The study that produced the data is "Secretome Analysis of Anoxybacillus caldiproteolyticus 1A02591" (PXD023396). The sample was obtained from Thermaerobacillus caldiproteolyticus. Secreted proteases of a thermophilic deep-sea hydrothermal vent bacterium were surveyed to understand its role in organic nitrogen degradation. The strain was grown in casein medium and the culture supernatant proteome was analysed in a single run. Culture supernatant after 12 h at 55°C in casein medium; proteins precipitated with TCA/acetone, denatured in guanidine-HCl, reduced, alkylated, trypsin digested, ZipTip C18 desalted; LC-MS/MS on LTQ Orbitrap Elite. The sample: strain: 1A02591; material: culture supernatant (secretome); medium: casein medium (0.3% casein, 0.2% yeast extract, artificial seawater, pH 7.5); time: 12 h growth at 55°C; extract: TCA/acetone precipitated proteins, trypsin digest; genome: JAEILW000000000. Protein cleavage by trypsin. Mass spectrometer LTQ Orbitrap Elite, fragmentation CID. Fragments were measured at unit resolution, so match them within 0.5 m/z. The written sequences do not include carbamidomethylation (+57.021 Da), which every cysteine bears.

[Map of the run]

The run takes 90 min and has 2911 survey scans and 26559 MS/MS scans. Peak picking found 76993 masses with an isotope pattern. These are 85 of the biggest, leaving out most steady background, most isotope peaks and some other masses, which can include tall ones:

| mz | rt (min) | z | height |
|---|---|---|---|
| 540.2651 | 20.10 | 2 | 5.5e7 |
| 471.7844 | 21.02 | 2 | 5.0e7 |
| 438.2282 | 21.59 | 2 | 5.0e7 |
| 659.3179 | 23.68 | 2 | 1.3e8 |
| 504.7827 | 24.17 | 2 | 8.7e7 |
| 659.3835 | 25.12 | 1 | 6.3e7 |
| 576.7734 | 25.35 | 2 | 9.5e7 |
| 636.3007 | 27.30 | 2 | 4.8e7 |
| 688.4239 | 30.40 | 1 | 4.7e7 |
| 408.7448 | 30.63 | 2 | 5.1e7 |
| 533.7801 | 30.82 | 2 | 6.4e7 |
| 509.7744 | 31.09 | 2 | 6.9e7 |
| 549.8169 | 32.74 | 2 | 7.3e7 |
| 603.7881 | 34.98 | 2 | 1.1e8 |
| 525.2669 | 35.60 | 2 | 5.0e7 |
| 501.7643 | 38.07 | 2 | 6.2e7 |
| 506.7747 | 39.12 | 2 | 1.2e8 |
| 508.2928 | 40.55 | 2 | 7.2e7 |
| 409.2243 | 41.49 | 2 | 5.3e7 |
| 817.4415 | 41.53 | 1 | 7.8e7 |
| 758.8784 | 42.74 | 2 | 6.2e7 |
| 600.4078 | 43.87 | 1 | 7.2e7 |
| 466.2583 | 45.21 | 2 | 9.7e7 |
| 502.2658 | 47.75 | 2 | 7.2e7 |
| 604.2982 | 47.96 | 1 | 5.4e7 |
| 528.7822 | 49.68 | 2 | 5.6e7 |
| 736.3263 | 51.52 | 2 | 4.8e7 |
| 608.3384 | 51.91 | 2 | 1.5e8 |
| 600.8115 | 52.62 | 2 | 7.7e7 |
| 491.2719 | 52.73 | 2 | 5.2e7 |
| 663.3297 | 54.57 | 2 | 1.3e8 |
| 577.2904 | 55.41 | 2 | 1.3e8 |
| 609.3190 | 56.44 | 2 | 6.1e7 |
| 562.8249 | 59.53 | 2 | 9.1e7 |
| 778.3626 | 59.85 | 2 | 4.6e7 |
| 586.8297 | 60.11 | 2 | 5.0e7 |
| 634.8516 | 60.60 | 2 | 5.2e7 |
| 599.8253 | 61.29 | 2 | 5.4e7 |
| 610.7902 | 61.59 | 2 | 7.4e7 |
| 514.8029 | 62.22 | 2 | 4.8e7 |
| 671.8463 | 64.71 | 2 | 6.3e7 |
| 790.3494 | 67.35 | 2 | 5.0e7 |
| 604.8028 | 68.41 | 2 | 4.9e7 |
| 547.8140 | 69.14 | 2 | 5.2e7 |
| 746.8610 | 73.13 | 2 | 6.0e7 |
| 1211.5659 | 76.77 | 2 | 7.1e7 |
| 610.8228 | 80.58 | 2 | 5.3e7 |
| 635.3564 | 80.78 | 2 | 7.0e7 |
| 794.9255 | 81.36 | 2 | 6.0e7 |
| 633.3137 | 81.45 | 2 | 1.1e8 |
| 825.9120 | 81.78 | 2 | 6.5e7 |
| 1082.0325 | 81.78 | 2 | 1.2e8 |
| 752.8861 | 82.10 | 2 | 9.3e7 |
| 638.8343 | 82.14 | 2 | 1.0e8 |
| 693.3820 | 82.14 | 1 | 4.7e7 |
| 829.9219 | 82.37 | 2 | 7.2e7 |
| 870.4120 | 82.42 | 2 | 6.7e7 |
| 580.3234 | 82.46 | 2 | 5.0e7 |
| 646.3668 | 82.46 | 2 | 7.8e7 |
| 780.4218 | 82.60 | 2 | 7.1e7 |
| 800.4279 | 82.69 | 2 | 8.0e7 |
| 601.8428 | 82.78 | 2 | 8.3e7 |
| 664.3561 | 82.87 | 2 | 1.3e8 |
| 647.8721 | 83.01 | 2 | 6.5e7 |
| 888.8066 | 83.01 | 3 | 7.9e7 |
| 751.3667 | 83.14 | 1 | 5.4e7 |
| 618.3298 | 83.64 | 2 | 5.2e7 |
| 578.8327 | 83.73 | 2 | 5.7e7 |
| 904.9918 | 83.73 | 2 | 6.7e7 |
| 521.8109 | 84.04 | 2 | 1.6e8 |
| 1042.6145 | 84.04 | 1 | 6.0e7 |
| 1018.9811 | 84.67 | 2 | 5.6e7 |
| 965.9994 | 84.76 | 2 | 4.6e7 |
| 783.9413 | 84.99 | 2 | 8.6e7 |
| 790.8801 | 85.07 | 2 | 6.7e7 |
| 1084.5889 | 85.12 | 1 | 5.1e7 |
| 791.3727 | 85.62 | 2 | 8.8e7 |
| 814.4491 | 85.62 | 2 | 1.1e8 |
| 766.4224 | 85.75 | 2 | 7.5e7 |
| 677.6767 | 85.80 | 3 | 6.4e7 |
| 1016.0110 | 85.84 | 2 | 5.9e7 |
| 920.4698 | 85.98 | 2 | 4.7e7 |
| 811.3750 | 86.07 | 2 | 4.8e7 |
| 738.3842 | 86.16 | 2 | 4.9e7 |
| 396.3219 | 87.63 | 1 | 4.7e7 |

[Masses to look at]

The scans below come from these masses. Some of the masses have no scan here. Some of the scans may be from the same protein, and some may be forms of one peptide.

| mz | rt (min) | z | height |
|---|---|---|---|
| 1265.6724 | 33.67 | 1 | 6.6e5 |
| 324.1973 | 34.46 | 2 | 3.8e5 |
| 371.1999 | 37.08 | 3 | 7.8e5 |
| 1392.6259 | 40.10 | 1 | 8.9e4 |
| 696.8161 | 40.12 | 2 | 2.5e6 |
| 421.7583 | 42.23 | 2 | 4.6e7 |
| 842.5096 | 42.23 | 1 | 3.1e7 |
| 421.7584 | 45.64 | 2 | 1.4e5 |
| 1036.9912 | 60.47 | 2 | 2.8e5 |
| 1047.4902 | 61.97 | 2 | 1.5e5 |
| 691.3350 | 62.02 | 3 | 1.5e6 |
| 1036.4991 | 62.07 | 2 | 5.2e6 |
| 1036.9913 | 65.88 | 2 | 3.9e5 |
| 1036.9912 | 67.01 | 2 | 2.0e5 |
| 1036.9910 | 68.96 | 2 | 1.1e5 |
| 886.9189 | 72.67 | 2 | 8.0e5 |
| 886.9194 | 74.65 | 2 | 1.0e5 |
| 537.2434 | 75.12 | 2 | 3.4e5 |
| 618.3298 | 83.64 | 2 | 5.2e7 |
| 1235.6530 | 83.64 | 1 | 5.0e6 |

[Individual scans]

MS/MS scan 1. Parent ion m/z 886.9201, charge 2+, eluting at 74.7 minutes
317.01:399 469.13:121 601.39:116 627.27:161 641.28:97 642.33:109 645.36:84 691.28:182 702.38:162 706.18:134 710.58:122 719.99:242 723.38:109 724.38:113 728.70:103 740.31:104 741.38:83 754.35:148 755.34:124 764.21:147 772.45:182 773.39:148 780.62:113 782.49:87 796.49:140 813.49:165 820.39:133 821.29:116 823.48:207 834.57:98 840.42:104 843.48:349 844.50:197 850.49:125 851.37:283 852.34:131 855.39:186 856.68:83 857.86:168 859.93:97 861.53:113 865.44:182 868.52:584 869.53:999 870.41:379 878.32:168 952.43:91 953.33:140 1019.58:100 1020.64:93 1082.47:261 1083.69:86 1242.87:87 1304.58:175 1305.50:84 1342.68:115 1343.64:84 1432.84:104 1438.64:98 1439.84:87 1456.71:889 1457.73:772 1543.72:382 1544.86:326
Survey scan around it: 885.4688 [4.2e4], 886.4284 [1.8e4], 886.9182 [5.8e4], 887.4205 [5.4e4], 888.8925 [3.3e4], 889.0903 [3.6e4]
Assigned peaks: 317.01: y3+ +SPN, 691.28: y6+ +CTI, 820.39: y7+ +E, 1304.58: y11+, 469.13: b4+, 840.42: b7+ +PNC, 953.33: b8+ +L, 1082.47: b9+ +E, 1456.71: b12+ +CTI, 1543.72: b13+ +S, 1438.64: b12-H2O+, 1305.50: y11+ iso1, 1439.84: b12-H2O+ iso1, 1457.73: b12+ iso1, 1544.86: b13+ iso1
Best match: VIQQPNCLECTISPN (prob. 99%)

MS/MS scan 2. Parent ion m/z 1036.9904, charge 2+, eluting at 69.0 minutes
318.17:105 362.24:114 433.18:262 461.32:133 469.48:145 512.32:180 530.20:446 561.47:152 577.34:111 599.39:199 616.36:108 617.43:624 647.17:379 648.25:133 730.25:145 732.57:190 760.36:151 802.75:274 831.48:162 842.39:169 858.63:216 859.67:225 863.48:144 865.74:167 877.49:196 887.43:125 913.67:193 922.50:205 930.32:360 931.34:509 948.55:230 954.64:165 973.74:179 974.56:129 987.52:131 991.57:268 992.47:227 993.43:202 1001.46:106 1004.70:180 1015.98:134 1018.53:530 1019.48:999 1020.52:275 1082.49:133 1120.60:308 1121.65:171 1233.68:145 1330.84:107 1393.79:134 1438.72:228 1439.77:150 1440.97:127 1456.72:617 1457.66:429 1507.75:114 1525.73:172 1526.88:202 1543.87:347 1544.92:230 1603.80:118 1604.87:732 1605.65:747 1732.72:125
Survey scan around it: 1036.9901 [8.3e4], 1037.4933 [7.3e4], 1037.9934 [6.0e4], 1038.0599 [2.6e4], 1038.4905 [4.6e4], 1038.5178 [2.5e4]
Compared with scan 1, the neutral mass is about 300.14 Da heavier. Recurring here: that scan's b4+, b9+, b12+ and b13+. Shifted by that mass: scan 1's y3+ to 617.43 (y6+ here), y6+ to 991.57 (y9+ here), y7+ to 1120.60 (y10+ here), y11+ to 1604.87 (y14+ here).
Assigned peaks: 318.17: y3+ +GNK, 433.18: y4+ +N(deam), 530.20: y5+ +P, 617.43: y6+ +S, 730.25: y7+ +I, 831.48: y8+ +T, 991.57: y9+ +C, 1120.60: y10+ +E, 1233.68: y11+ +L, 1393.79: y12+ +C, 1507.75: y13+ +N, 1604.87: y14+ +P, 1732.72: y15+ +Q, 931.34: y16++ +Q, 987.52: y17++ +I, 469.48: b4+, 1082.49: b9+, 1456.72: b12+ +CTI, 1543.87: b13+ +S, 512.32: y5-H2O+, 599.39: y6-H2O+, 1438.72: b12-H2O+, 1525.73: b13-H2O+, 1526.88: b13-NH3+, 1121.65: y10+ iso1, 1457.66: b12+ iso1, 1544.92: b13+ iso1
Best match: VIQQPNCLECTISPN(deam)GNK (prob. 90%); alternatively VIQQPNCLECTISPNGN(deam)K (prob. 5%)

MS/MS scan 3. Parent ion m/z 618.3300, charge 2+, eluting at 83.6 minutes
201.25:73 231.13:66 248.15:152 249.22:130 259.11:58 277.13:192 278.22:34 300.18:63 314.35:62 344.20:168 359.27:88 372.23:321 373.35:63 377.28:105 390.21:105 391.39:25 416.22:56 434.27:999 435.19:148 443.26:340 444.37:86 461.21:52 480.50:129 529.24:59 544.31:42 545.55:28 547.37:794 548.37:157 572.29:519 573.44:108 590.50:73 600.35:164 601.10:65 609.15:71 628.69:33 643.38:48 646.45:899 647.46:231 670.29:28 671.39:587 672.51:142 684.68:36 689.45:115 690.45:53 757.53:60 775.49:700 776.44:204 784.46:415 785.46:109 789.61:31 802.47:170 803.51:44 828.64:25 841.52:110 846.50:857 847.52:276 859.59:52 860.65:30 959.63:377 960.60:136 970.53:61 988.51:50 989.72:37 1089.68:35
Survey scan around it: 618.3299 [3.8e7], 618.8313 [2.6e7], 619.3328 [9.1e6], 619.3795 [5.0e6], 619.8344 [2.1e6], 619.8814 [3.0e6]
Assigned peaks: 248.15: y2+ +TK, 377.28: y3+ +E, 434.27: y4+ +G, 547.37: y5+ +I, 646.45: y6+ +V, 775.49: y7+ +E, 846.50: y8+ +A, 959.63: y9+ +I, 480.50: y9++, 277.13: b2+ +EF, 390.21: b3+ +I, 461.21: b4+ +A, 689.45: b6+ +EV, 802.47: b7+ +I, 859.59: b8+ +G, 988.51: b9+ +E, 231.13: y2-NH3+, 359.27: y3-H2O+, 416.22: y4-H2O+, 529.24: y5-H2O+, 757.53: y7-H2O+, 828.64: y8-H2O+, 259.11: b2-H2O+, 372.23: b3-H2O+, 443.26: b4-H2O+, 572.29: b5-H2O+, 671.39: b6-H2O+, 784.46: b7-H2O+, 841.52: b8-H2O+, 970.53: b9-H2O+, 373.35: b3-H2O+ iso1, 391.39: b3+ iso1, 435.19: y4+ iso1, 444.37: b4-H2O+ iso1, 548.37: y5+ iso1, 573.44: b5-H2O+ iso1, 647.46: y6+ iso1, 672.51: b6-H2O+ iso1, 690.45: b6+ iso1, 776.44: y7+ iso1, 785.46: b7-H2O+ iso1, 803.51: b7+ iso1, 847.52: y8+ iso1, 860.65: b8+ iso1, 960.60: y9+ iso1
Best match: EFIAEVIGETK (prob. 99%)

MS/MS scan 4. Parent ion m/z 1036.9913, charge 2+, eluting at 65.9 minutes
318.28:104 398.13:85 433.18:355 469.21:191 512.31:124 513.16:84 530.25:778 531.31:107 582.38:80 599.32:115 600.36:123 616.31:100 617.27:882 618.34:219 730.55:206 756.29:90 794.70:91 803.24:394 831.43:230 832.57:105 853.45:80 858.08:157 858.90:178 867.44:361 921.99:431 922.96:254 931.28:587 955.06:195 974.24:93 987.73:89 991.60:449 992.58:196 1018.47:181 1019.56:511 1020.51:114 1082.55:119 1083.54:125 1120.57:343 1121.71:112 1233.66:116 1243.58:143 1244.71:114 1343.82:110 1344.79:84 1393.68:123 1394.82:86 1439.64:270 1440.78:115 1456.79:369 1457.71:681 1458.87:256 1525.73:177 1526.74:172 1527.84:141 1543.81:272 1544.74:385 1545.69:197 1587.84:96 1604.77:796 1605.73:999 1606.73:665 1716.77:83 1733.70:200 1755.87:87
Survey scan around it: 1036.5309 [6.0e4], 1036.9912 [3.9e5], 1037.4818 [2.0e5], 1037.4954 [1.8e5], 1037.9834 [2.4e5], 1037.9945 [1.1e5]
The same precursor as scan 2, but 3 min earlier. Shared peaks include that scan's y8+, y9+, y10+, y11+, y12+, y14+, y16++ and y17++.
Assigned peaks: 318.28: y3+ +GNK, 433.18: y4+ +N(deam), 530.25: y5+ +P, 617.27: y6+ +S, 730.55: y7+ +I, 831.43: y8+ +T, 991.60: y9+ +C, 1120.57: y10+ +E, 1233.66: y11+ +L, 1393.68: y12+ +C, 1604.77: y14+ +PN, 803.24: y14++, 931.28: y16++ +QQ, 987.73: y17++ +I, 469.21: b4+, 1082.55: b9+, 1343.82: b11+ +CT, 1456.79: b12+ +I, 1543.81: b13+ +S, 1755.87: b15+ +PN(deam), 512.31: y5-H2O+, 599.32: y6-H2O+, 600.36: y6-NH3+, 1587.84: y14-NH3+, 1439.64: b12-NH3+, 1525.73: b13-H2O+, 531.31: y5+ iso1, 618.34: y6+ iso1, 832.57: y8+ iso1, 992.58: y9+ iso1, 1121.71: y10+ iso1, 1344.79: b11+ iso1, 1394.82: y12+ iso1, 1440.78: b12-NH3+ iso1
Best match: VIQQPNCLECTISPN(deam)GNK (prob. 90%); alternatively VIQQPNCLECTISPNGN(deam)K (prob. 10%)

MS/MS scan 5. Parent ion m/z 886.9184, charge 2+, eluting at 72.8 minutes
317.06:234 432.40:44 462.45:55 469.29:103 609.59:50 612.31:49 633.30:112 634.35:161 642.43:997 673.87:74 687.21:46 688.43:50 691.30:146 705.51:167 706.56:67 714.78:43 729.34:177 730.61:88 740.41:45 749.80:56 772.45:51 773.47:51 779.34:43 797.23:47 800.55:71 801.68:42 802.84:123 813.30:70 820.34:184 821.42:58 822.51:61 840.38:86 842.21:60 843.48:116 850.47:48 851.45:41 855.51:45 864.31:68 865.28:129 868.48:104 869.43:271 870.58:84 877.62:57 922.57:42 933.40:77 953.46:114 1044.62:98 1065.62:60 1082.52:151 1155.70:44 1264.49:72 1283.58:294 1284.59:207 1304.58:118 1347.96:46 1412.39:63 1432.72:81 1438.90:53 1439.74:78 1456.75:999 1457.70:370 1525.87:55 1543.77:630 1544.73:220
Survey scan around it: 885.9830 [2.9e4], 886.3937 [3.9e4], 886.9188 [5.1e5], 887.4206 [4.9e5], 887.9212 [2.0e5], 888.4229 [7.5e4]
Same precursor as scan 1, but 2 min earlier. The peaks in common include that scan's b8+, b9+, b12+, b13+, y3+, y6+, y7+ and y11+.
Assigned peaks: 317.06: y3+ +SPN, 691.30: y6+ +CTI, 820.34: y7+ +E, 933.40: y8+ +L, 1304.58: y11+ +PNC, 1432.72: y12+ +Q, 469.29: b4+, 840.38: b7+ +PNC, 953.46: b8+ +L, 1082.52: b9+ +E, 1456.75: b12+ +CTI, 1543.77: b13+ +S, 822.51: b7-H2O+, 1065.62: b9-NH3+, 1439.74: b12-NH3+, 821.42: y7+ iso1, 1457.70: b12+ iso1, 1544.73: b13+ iso1
Best match: VIQQPNCLECTISPN (prob. 99%)

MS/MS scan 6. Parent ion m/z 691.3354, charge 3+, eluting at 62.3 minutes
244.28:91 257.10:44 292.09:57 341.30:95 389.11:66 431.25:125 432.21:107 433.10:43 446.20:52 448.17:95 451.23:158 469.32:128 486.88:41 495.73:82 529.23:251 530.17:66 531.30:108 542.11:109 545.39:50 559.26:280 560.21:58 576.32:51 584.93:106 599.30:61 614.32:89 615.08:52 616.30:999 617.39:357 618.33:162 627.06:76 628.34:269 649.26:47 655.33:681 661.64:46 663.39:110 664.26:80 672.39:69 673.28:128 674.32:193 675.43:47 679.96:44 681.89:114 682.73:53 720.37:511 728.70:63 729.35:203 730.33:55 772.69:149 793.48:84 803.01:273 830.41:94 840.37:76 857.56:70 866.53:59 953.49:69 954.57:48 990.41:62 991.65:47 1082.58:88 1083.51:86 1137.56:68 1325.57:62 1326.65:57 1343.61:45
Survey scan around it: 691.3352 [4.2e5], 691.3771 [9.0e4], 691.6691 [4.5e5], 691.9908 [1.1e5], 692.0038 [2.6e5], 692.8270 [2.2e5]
Against scan 4, the neutral mass is about 0.98 Da lighter. The peaks in common include that scan's b4+, b9+ and b11+.
Assigned peaks: 432.21: y4+, 529.23: y5+ +P, 616.30: y6+ +S, 729.35: y7+ +I, 830.41: y8+ +T, 990.41: y9+ +C, 495.73: y9++, 866.53: y15++, 341.30: b3+ +VIQ, 469.32: b4+ +Q, 840.37: b7+ +PNC, 953.49: b8+ +L, 1082.58: b9+ +E, 542.11: b9++, 1343.61: b11+ +CT, 672.39: b11++, 772.69: b13++ +IS, 599.30: y6-NH3+, 486.88: y9-H2O++, 793.48: y14-H2O++, 857.56: y15-H2O++, 451.23: b4-H2O+, 1325.57: b11-H2O+, 663.39: b11-H2O++ or b6-NH3+, 433.10: y4+ iso1, 530.17: y5+ iso1, 617.39: y6+ iso1, 730.33: y7+ iso1, 1326.65: b11-H2O+ iso1
Best match: VIQQPNCLECTISPNGNK (prob. 99%)

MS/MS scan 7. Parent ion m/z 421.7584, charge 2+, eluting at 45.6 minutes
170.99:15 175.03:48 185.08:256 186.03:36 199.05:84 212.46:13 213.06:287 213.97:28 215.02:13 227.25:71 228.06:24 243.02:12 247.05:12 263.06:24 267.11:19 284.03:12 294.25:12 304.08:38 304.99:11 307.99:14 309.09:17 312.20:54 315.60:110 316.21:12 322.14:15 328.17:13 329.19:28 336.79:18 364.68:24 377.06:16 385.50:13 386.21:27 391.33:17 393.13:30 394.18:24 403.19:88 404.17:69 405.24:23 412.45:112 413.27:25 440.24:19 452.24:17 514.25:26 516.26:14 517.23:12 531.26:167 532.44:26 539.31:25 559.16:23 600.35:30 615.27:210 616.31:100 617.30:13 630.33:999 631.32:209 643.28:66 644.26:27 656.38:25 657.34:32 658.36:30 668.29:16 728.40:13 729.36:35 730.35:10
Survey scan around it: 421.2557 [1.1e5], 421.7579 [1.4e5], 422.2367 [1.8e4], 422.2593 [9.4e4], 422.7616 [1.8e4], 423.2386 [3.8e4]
Assigned peaks: 175.03: y1+ +R, 304.08: y2+ +E, 403.19: y3+ +V, 531.26: y4+ +Q, 630.33: y5+ +V, 315.60: y5++, 729.36: y6+ +V, 213.06: b2+ +IV, 312.20: b3+ +V, 539.31: b5+ +QV, 386.21: y3-NH3+, 514.25: y4-NH3+, 185.08: a2+, 532.44: y4+ iso1, 631.32: y5+ iso1, 730.35: y6+ iso1
Best match: IVVQVER (prob. 99%)

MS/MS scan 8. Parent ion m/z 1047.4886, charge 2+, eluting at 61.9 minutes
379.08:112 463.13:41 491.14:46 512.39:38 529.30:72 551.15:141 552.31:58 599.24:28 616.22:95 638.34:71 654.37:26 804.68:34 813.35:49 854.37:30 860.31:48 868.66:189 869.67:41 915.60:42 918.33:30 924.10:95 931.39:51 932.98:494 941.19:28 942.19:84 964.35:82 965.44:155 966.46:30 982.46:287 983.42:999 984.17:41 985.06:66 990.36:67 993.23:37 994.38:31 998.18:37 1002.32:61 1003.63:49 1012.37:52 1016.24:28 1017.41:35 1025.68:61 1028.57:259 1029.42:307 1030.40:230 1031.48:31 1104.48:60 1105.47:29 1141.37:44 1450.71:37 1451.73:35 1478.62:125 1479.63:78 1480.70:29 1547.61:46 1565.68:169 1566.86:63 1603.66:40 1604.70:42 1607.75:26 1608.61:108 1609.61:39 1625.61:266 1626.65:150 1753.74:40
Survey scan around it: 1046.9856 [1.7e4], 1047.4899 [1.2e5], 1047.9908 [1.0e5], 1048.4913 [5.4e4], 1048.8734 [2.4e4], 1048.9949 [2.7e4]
Assigned peaks: 529.30: y5+, 616.22: y6+ +S, 990.36: y9+ +CTI, 1141.37: y10+ +E(na), 1625.61: y14+, 1753.74: y15+ +Q, 1104.48: b9+, 1478.62: b12+ +CTI, 1565.68: b13+ +S, 599.24: y6-NH3+, 1607.75: y14-H2O+, 1608.61: y14-NH3+, 1547.61: b13-H2O+, 1450.71: a12+, 1105.47: b9+ iso1, 1479.63: b12+ iso1, 1566.86: b13+ iso1, 1609.61: y14-NH3+ iso1, 1626.65: y14+ iso1
Best match: VIQQPNCLECTISPNGNK with a sodium ion in place of a proton (+21.982 Da); the site is not settled (prob. 40%)

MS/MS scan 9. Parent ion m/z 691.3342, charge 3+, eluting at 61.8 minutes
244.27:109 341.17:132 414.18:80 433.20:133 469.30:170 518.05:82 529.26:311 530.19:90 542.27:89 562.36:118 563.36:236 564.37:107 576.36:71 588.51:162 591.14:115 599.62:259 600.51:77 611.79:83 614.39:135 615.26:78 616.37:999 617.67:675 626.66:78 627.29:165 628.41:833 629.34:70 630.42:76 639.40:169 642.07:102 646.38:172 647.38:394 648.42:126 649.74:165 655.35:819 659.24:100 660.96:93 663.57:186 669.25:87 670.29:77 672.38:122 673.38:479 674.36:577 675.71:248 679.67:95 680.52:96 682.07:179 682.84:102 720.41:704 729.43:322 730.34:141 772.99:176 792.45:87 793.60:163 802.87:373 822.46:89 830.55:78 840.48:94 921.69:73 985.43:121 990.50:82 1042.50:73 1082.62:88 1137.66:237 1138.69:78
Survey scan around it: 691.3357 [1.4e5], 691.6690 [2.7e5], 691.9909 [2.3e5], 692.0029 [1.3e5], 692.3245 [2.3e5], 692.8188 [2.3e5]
The same precursor as scan 6. The peaks in common include that scan's b7+, b9+, b11++, y5+, y6+, y7+, y8+ and y9+.
Assigned peaks: 529.26: y5+, 616.37: y6+ +S, 729.43: y7+ +I, 830.55: y8+ +T, 990.50: y9+ +C, 341.17: b3+ +VIQ, 469.30: b4+ +Q, 680.52: b6+ +PN, 840.48: b7+ +C, 1082.62: b9+ +LE, 672.38: b11++ +CT, 414.18: y4-H2O+, 822.46: b7-H2O+, 530.19: y5+ iso1, 730.34: y7+ iso1
Best match: VIQQPNCLECTISPNGNK (prob. 99%)

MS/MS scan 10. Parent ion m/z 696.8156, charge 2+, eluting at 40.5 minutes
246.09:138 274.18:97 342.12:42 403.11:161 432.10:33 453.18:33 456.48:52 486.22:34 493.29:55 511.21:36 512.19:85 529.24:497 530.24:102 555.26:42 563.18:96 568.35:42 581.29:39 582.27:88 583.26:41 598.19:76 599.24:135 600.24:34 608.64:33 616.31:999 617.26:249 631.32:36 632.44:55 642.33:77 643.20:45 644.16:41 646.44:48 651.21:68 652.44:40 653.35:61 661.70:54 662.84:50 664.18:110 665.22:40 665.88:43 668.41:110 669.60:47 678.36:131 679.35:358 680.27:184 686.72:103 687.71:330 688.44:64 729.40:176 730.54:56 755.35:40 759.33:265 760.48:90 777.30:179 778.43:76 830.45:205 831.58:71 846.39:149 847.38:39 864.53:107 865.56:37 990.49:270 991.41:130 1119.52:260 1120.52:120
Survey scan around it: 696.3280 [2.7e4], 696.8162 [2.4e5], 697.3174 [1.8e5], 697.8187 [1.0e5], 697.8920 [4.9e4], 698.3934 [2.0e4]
Against scan 9, this peptide measures about 679.36 Da lighter. Shared peaks include scan 9's y5+, y6+, y7+, y8+ and y9+. Moved by the same mass: that scan's b9+ to 403.11 (b3+ here).
Assigned peaks: 432.10: y4+, 529.24: y5+ +P, 616.31: y6+ +S, 729.40: y7+ +I, 830.45: y8+ +T, 990.49: y9+ +C, 1119.52: y10+ +E, 274.18: b2+ +CL, 403.11: b3+ +E, 563.18: b4+ +C, 664.18: b5+ +T, 777.30: b6+ +I, 511.21: y5-H2O+, 512.19: y5-NH3+, 599.24: y6-NH3+, 759.33: b6-H2O+, 846.39: b7-H2O+, 246.09: a2+, 687.71: p-H2O++, 530.24: y5+ iso1, 600.24: y6-NH3+ iso1, 617.26: y6+ iso1, 665.22: b5+ iso1, 730.54: y7+ iso1, 760.48: b6-H2O+ iso1, 778.43: b6+ iso1, 831.58: y8+ iso1, 847.38: b7-H2O+ iso1, 991.41: y9+ iso1, 1120.52: y10+ iso1
Best match: CLECTISPNGNK (prob. 99%)

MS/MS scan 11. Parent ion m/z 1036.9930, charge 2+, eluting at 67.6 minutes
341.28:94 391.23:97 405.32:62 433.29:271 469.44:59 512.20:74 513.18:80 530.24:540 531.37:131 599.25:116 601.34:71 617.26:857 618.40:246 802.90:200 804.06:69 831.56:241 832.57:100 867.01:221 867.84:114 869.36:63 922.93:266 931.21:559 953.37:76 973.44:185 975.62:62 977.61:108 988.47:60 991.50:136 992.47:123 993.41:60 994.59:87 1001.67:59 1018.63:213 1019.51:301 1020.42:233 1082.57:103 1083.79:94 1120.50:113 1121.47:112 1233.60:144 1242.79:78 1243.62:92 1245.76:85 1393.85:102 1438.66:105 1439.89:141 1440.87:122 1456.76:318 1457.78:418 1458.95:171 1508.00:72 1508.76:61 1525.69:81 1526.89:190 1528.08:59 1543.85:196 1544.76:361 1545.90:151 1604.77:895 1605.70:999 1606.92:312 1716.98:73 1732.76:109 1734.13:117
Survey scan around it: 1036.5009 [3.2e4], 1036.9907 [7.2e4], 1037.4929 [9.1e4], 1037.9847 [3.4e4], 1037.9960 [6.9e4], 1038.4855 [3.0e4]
Same precursor as scan 4, but 2 min later. The peaks in common include scan 4's y8+, y9+, y10+, y11+, y12+, y14+, y14++ and y16++.
Assigned peaks: 433.29: y4+, 530.24: y5+ +P, 617.26: y6+ +S, 831.56: y8+ +TI, 991.50: y9+ +C, 1120.50: y10+ +E, 1233.60: y11+ +L, 1393.85: y12+ +C, 1604.77: y14+ +PN, 802.90: y14++, 1732.76: y15+ +Q, 867.01: y15++, 931.21: y16++ +Q, 341.28: b3+ +VIQ, 469.44: b4+ +Q, 953.37: b8+, 1082.57: b9+ +E, 1242.79: b10+ +C, 1456.76: b12+ +TI, 1543.85: b13+ +S, 512.20: y5-H2O+, 513.18: y5-NH3+, 599.25: y6-H2O+, 973.44: y9-H2O+, 1438.66: b12-H2O+, 1525.69: b13-H2O+, 1526.89: b13-NH3+, 531.37: y5+ iso1, 618.40: y6+ iso1, 832.57: y8+ iso1, 1528.08: b13-NH3+ iso1, 1605.70: y14+ iso1
Best match: VIQQPNCLECTISPN(deam)GNK (prob. 75%); alternatively VIQQPNCLECTISPNGN(deam)K (prob. 20%)

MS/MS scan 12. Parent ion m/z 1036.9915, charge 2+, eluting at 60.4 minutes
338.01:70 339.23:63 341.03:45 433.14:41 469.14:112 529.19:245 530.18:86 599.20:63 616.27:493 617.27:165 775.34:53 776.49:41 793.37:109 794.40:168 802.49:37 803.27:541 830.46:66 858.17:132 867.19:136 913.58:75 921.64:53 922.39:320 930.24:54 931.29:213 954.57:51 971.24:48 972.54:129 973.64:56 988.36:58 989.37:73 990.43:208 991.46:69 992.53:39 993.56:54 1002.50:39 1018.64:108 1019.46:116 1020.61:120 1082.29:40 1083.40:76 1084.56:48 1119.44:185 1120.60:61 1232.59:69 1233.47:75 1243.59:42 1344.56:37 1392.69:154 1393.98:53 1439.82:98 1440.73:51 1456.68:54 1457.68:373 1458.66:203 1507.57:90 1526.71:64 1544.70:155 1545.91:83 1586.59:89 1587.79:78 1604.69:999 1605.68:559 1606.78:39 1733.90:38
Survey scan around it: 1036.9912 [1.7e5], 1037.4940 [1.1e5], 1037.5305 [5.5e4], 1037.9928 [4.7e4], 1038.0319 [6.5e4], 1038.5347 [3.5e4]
The same precursor as scan 4, but 5 min earlier. A modification may sit on another residue here, which would move the fragments between the two sites. Shared peaks include that scan's b4+, y14+, y14++ and y16++.
Assigned peaks: 529.19: y5+, 616.27: y6+ +S, 830.46: y8+ +TI, 990.43: y9+ +C, 1119.44: y10+ +E, 1232.59: y11+ +L, 1392.69: y12+ +C, 1507.57: y13+ +N(deam), 1604.69: y14+ +P, 803.27: y14++, 867.19: y15++ +Q, 931.29: y16++ +Q, 469.14: b4+, 954.57: b8+, 1083.40: b9+ +E, 1243.59: b10+ +C, 1344.56: b11+ +T, 1457.68: b12+ +I, 1544.70: b13+ +S, 599.20: y6-NH3+, 1586.59: y14-H2O+, 1526.71: b13-H2O+, 530.18: y5+ iso1, 617.27: y6+ iso1, 991.46: y9+ iso1, 1084.56: b9+ iso1, 1120.60: y10+ iso1, 1458.66: b12+ iso1, 1587.79: y14-H2O+ iso1, 1605.68: y14+ iso1
Best match: VIQQPN(deam)CLECTISPNGNK (prob. 98%)

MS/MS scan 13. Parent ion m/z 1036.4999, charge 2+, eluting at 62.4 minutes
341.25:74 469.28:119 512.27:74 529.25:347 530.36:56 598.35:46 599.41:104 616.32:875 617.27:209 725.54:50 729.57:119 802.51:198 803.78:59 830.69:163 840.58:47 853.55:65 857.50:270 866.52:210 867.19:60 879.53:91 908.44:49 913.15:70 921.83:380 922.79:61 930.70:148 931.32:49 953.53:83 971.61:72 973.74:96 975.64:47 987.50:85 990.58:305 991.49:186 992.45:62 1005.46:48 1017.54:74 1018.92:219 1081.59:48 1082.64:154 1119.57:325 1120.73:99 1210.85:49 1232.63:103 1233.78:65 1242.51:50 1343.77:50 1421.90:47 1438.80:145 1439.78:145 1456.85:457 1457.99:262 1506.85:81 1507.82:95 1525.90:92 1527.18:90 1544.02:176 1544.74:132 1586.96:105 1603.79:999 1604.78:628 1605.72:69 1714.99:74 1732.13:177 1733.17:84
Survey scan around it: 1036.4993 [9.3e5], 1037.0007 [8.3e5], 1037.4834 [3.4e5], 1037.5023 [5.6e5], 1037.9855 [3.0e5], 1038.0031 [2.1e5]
The same neutral mass as scan 6, at another charge and at about the same time. Shared peaks include that scan's b9+, b11+, y5+, y6+, y7+, y8+, y9+ and y15++.
Assigned peaks: 529.25: y5+, 616.32: y6+ +S, 729.57: y7+ +I, 830.69: y8+ +T, 990.58: y9+ +C, 1119.57: y10+ +E, 1232.63: y11+ +L, 1506.85: y13+ +NC, 1603.79: y14+ +P, 802.51: y14++, 1732.13: y15+ +Q, 866.52: y15++, 930.70: y16++ +Q, 341.25: b3+ +VIQ, 469.28: b4+ +Q, 840.58: b7+ +PNC, 953.53: b8+ +L, 1082.64: b9+ +E, 1242.51: b10+ +C, 1343.77: b11+ +T, 1456.85: b12+ +I, 1544.02: b13+ +S, 512.27: y5-NH3+, 598.35: y6-H2O+, 599.41: y6-NH3+, 1714.99: y15-NH3+, 857.50: y15-H2O++, 921.83: y16-H2O++, 1438.80: b12-H2O+, 1525.90: b13-H2O+, 530.36: y5+ iso1, 617.27: y6+ iso1, 991.49: y9+ iso1, 1120.73: y10+ iso1, 1233.78: y11+ iso1, 1457.99: b12+ iso1, 1604.78: y14+ iso1, 1733.17: y15+ iso1
Best match: VIQQPNCLECTISPNGNK (prob. 99%)

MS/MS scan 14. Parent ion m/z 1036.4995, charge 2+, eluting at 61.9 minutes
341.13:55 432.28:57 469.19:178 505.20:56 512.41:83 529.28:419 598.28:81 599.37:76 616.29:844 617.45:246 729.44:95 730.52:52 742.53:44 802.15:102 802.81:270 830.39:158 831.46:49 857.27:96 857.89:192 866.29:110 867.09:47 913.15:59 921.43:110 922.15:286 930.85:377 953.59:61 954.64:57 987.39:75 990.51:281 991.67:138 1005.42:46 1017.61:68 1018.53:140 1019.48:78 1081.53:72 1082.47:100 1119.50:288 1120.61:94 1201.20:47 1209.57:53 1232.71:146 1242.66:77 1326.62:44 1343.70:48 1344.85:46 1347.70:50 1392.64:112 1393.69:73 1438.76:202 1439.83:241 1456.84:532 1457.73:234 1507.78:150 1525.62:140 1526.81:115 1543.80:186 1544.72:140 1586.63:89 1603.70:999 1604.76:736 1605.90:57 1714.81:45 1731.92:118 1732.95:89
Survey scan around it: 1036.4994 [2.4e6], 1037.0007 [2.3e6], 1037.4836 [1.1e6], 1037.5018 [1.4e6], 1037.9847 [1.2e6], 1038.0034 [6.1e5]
Same neutral mass as scan 6, at another charge and at about the same time. Shared peaks include scan 6's b11+, y4+, y5+, y6+, y7+, y8+, y9+ and y15++.
Assigned peaks: 432.28: y4+, 529.28: y5+ +P, 616.29: y6+ +S, 729.44: y7+ +I, 830.39: y8+ +T, 990.51: y9+ +C, 1119.50: y10+ +E, 1232.71: y11+ +L, 1392.64: y12+ +C, 1603.70: y14+ +PN, 802.81: y14++, 1731.92: y15+ +Q, 866.29: y15++, 930.85: y16++ +Q, 341.13: b3+ +VIQ, 469.19: b4+ +Q, 953.59: b8+, 1082.47: b9+ +E, 1242.66: b10+ +C, 1343.70: b11+ +T, 1456.84: b12+ +I, 1543.80: b13+ +S, 598.28: y6-H2O+, 1586.63: y14-NH3+, 1714.81: y15-NH3+, 921.43: y16-H2O++, 1326.62: b11-NH3+, 1438.76: b12-H2O+, 1525.62: b13-H2O+, 617.45: y6+ iso1, 730.52: y7+ iso1, 831.46: y8+ iso1, 991.67: y9+ iso1, 1120.61: y10+ iso1, 1344.85: b11+ iso1, 1393.69: y12+ iso1, 1457.73: b12+ iso1, 1526.81: b13-H2O+ iso1, 1544.72: b13+ iso1, 1604.76: y14+ iso1, 1732.95: y15+ iso1
Best match: VIQQPNCLECTISPNGNK (prob. 99%)

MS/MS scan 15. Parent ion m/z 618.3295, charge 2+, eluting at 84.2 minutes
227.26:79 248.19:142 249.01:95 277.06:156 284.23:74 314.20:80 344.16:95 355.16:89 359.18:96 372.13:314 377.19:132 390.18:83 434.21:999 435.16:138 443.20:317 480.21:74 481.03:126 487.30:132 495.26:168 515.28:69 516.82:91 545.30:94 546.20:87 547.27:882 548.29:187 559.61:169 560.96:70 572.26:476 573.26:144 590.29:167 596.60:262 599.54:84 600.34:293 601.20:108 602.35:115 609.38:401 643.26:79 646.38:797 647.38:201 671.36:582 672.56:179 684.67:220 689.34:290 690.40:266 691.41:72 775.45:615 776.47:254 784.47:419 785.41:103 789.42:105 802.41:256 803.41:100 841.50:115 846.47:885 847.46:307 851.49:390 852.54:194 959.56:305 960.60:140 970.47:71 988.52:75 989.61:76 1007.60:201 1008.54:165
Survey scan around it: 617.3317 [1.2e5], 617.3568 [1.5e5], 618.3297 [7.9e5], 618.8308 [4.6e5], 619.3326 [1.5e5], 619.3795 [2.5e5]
Same precursor as scan 3. The peaks in common include scan 3's y3+, y4+, y5+, y6+, y7+, y8+, y9+ and y9++.
Assigned peaks: 248.19: y2+ +TK, 377.19: y3+ +E, 434.21: y4+ +G, 547.27: y5+ +I, 646.38: y6+ +V, 775.45: y7+ +E, 846.47: y8+ +A, 959.56: y9+ +I, 480.21: y9++, 277.06: b2+ +EF, 390.18: b3+ +I, 590.29: b5+ +AE, 689.34: b6+ +V, 802.41: b7+ +I, 988.52: b9+ +GE, 359.18: y3-H2O+, 372.13: b3-H2O+, 443.20: b4-H2O+, 572.26: b5-H2O+, 671.36: b6-H2O+, 784.47: b7-H2O+, 841.50: b8-H2O+, 970.47: b9-H2O+, 609.38: p-H2O++, 435.16: y4+ iso1, 548.29: y5+ iso1, 573.26: b5-H2O+ iso1, 647.38: y6+ iso1, 672.56: b6-H2O+ iso1, 776.47: y7+ iso1, 785.41: b7-H2O+ iso1, 803.41: b7+ iso1, 847.46: y8+ iso1, 960.60: y9+ iso1
Best match: EFIAEVIGETK (prob. 99%)

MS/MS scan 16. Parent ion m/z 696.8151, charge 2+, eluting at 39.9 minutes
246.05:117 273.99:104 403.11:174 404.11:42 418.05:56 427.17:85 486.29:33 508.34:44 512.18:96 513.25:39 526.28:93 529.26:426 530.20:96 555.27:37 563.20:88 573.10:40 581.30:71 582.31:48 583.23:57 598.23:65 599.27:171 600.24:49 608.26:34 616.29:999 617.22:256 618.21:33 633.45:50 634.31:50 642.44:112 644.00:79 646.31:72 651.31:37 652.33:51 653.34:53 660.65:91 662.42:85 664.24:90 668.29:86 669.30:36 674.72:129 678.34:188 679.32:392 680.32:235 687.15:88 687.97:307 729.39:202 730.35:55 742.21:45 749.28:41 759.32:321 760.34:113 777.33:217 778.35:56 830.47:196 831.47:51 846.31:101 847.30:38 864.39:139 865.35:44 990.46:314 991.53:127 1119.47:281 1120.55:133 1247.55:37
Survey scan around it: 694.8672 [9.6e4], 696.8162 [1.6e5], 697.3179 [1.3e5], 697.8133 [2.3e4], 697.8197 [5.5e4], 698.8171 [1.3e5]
Same precursor as scan 10. Shared peaks include that scan's b5+, b6+, y5+, y6+, y7+, y8+, y9+ and y10+.
Assigned peaks: 529.26: y5+, 616.29: y6+ +S, 729.39: y7+ +I, 830.47: y8+ +T, 990.46: y9+ +C, 1119.47: y10+ +E, 273.99: b2+ +CL, 403.11: b3+ +E, 563.20: b4+ +C, 664.24: b5+ +T, 777.33: b6+ +I, 864.39: b7+ +S, 512.18: y5-NH3+, 598.23: y6-H2O+, 599.27: y6-NH3+, 646.31: b5-H2O+, 759.32: b6-H2O+, 846.31: b7-H2O+, 246.05: a2+, 749.28: a6+, 687.97: p-H2O++, 404.11: b3+ iso1, 513.25: y5-NH3+ iso1, 530.20: y5+ iso1, 600.24: y6-NH3+ iso1, 617.22: y6+ iso1, 730.35: y7+ iso1, 760.34: b6-H2O+ iso1, 778.35: b6+ iso1, 831.47: y8+ iso1, 847.30: b7-H2O+ iso1, 865.35: b7+ iso1, 991.53: y9+ iso1, 1120.55: y10+ iso1
Best match: CLECTISPNGNK (prob. 99%)

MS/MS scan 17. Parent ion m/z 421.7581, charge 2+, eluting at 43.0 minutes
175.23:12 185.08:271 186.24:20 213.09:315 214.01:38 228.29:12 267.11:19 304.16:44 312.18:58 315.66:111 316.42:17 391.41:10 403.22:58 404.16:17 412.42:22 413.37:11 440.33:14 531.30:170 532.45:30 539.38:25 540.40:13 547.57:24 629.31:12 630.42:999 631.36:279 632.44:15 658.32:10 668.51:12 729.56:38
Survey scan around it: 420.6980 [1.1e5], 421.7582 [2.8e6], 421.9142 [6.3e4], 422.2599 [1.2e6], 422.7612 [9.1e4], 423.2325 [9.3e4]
The same precursor as scan 7, but 3 min earlier. The peaks in common include scan 7's b3+, b5+, y2+, y3+, y4+, y5+, y5++ and y6+.
Assigned peaks: 304.16: y2+ +ER, 403.22: y3+ +V, 531.30: y4+ +Q, 630.42: y5+ +V, 315.66: y5++, 729.56: y6+ +V, 213.09: b2+ +IV, 312.18: b3+ +V, 440.33: b4+ +Q, 539.38: b5+ +V, 185.08: a2+, 404.16: y3+ iso1, 532.45: y4+ iso1, 631.36: y5+ iso1
Best match: IVVQVER (prob. 99%)

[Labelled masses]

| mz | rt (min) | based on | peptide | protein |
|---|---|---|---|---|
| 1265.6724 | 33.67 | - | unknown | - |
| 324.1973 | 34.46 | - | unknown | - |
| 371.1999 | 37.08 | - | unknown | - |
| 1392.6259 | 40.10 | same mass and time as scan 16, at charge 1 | CLECTISPNGNK | Spore coat protein E (A0A7V9Z9J1) |
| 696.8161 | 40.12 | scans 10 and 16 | CLECTISPNGNK | Spore coat protein E (A0A7V9Z9J1) |
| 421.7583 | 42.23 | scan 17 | IVVQVER | Spore coat protein E (A0A7V9Z9J1) |
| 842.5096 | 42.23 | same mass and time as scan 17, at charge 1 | IVVQVER | Spore coat protein E (A0A7V9Z9J1) |
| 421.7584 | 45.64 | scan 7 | IVVQVER | Spore coat protein E (A0A7V9Z9J1) |
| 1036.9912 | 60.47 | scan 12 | VIQQPN(deam)CLECTISPNGNK | Spore coat protein E (A0A7V9Z9J1) |
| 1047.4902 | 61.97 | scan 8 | VIQQPNCLECTISPNGNK + a sodium ion in place of a proton (+21.982 Da) (site open) (only a guess) | Spore coat protein E (A0A7V9Z9J1), if the peptide is right |
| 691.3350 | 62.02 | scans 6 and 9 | VIQQPNCLECTISPNGNK | Spore coat protein E (A0A7V9Z9J1) |
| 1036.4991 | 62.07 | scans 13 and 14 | VIQQPNCLECTISPNGNK | Spore coat protein E (A0A7V9Z9J1) |
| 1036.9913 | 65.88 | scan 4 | VIQQPNCLECTISPN(deam)GNK (site uncertain) | Spore coat protein E (A0A7V9Z9J1) |
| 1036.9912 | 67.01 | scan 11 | VIQQPNCLECTISPN(deam)GNK (site uncertain) | Spore coat protein E (A0A7V9Z9J1) |
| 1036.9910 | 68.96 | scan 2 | VIQQPNCLECTISPN(deam)GNK (site uncertain) | Spore coat protein E (A0A7V9Z9J1) |
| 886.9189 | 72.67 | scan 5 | VIQQPNCLECTISPN | Spore coat protein E (A0A7V9Z9J1) |
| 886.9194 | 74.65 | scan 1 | VIQQPNCLECTISPN | Spore coat protein E (A0A7V9Z9J1) |
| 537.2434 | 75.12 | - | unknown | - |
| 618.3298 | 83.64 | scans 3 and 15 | EFIAEVIGETK | Spore coat protein E (A0A7V9Z9J1) |
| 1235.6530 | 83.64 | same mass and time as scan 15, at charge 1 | EFIAEVIGETK | Spore coat protein E (A0A7V9Z9J1) |

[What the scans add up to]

- Scans 1, 2, 3, 4, 5, 6, 7, 9, 10, 11, 12, 13, 14, 15, 16 and 17: 5 peptides of Spore coat protein E (HNR31_003393, A0A7V9Z9J1, Thermaerobacillus caldiproteolyticus). These scans cover residues 108-143 of its 181 residues. Scan 8 may belong here too.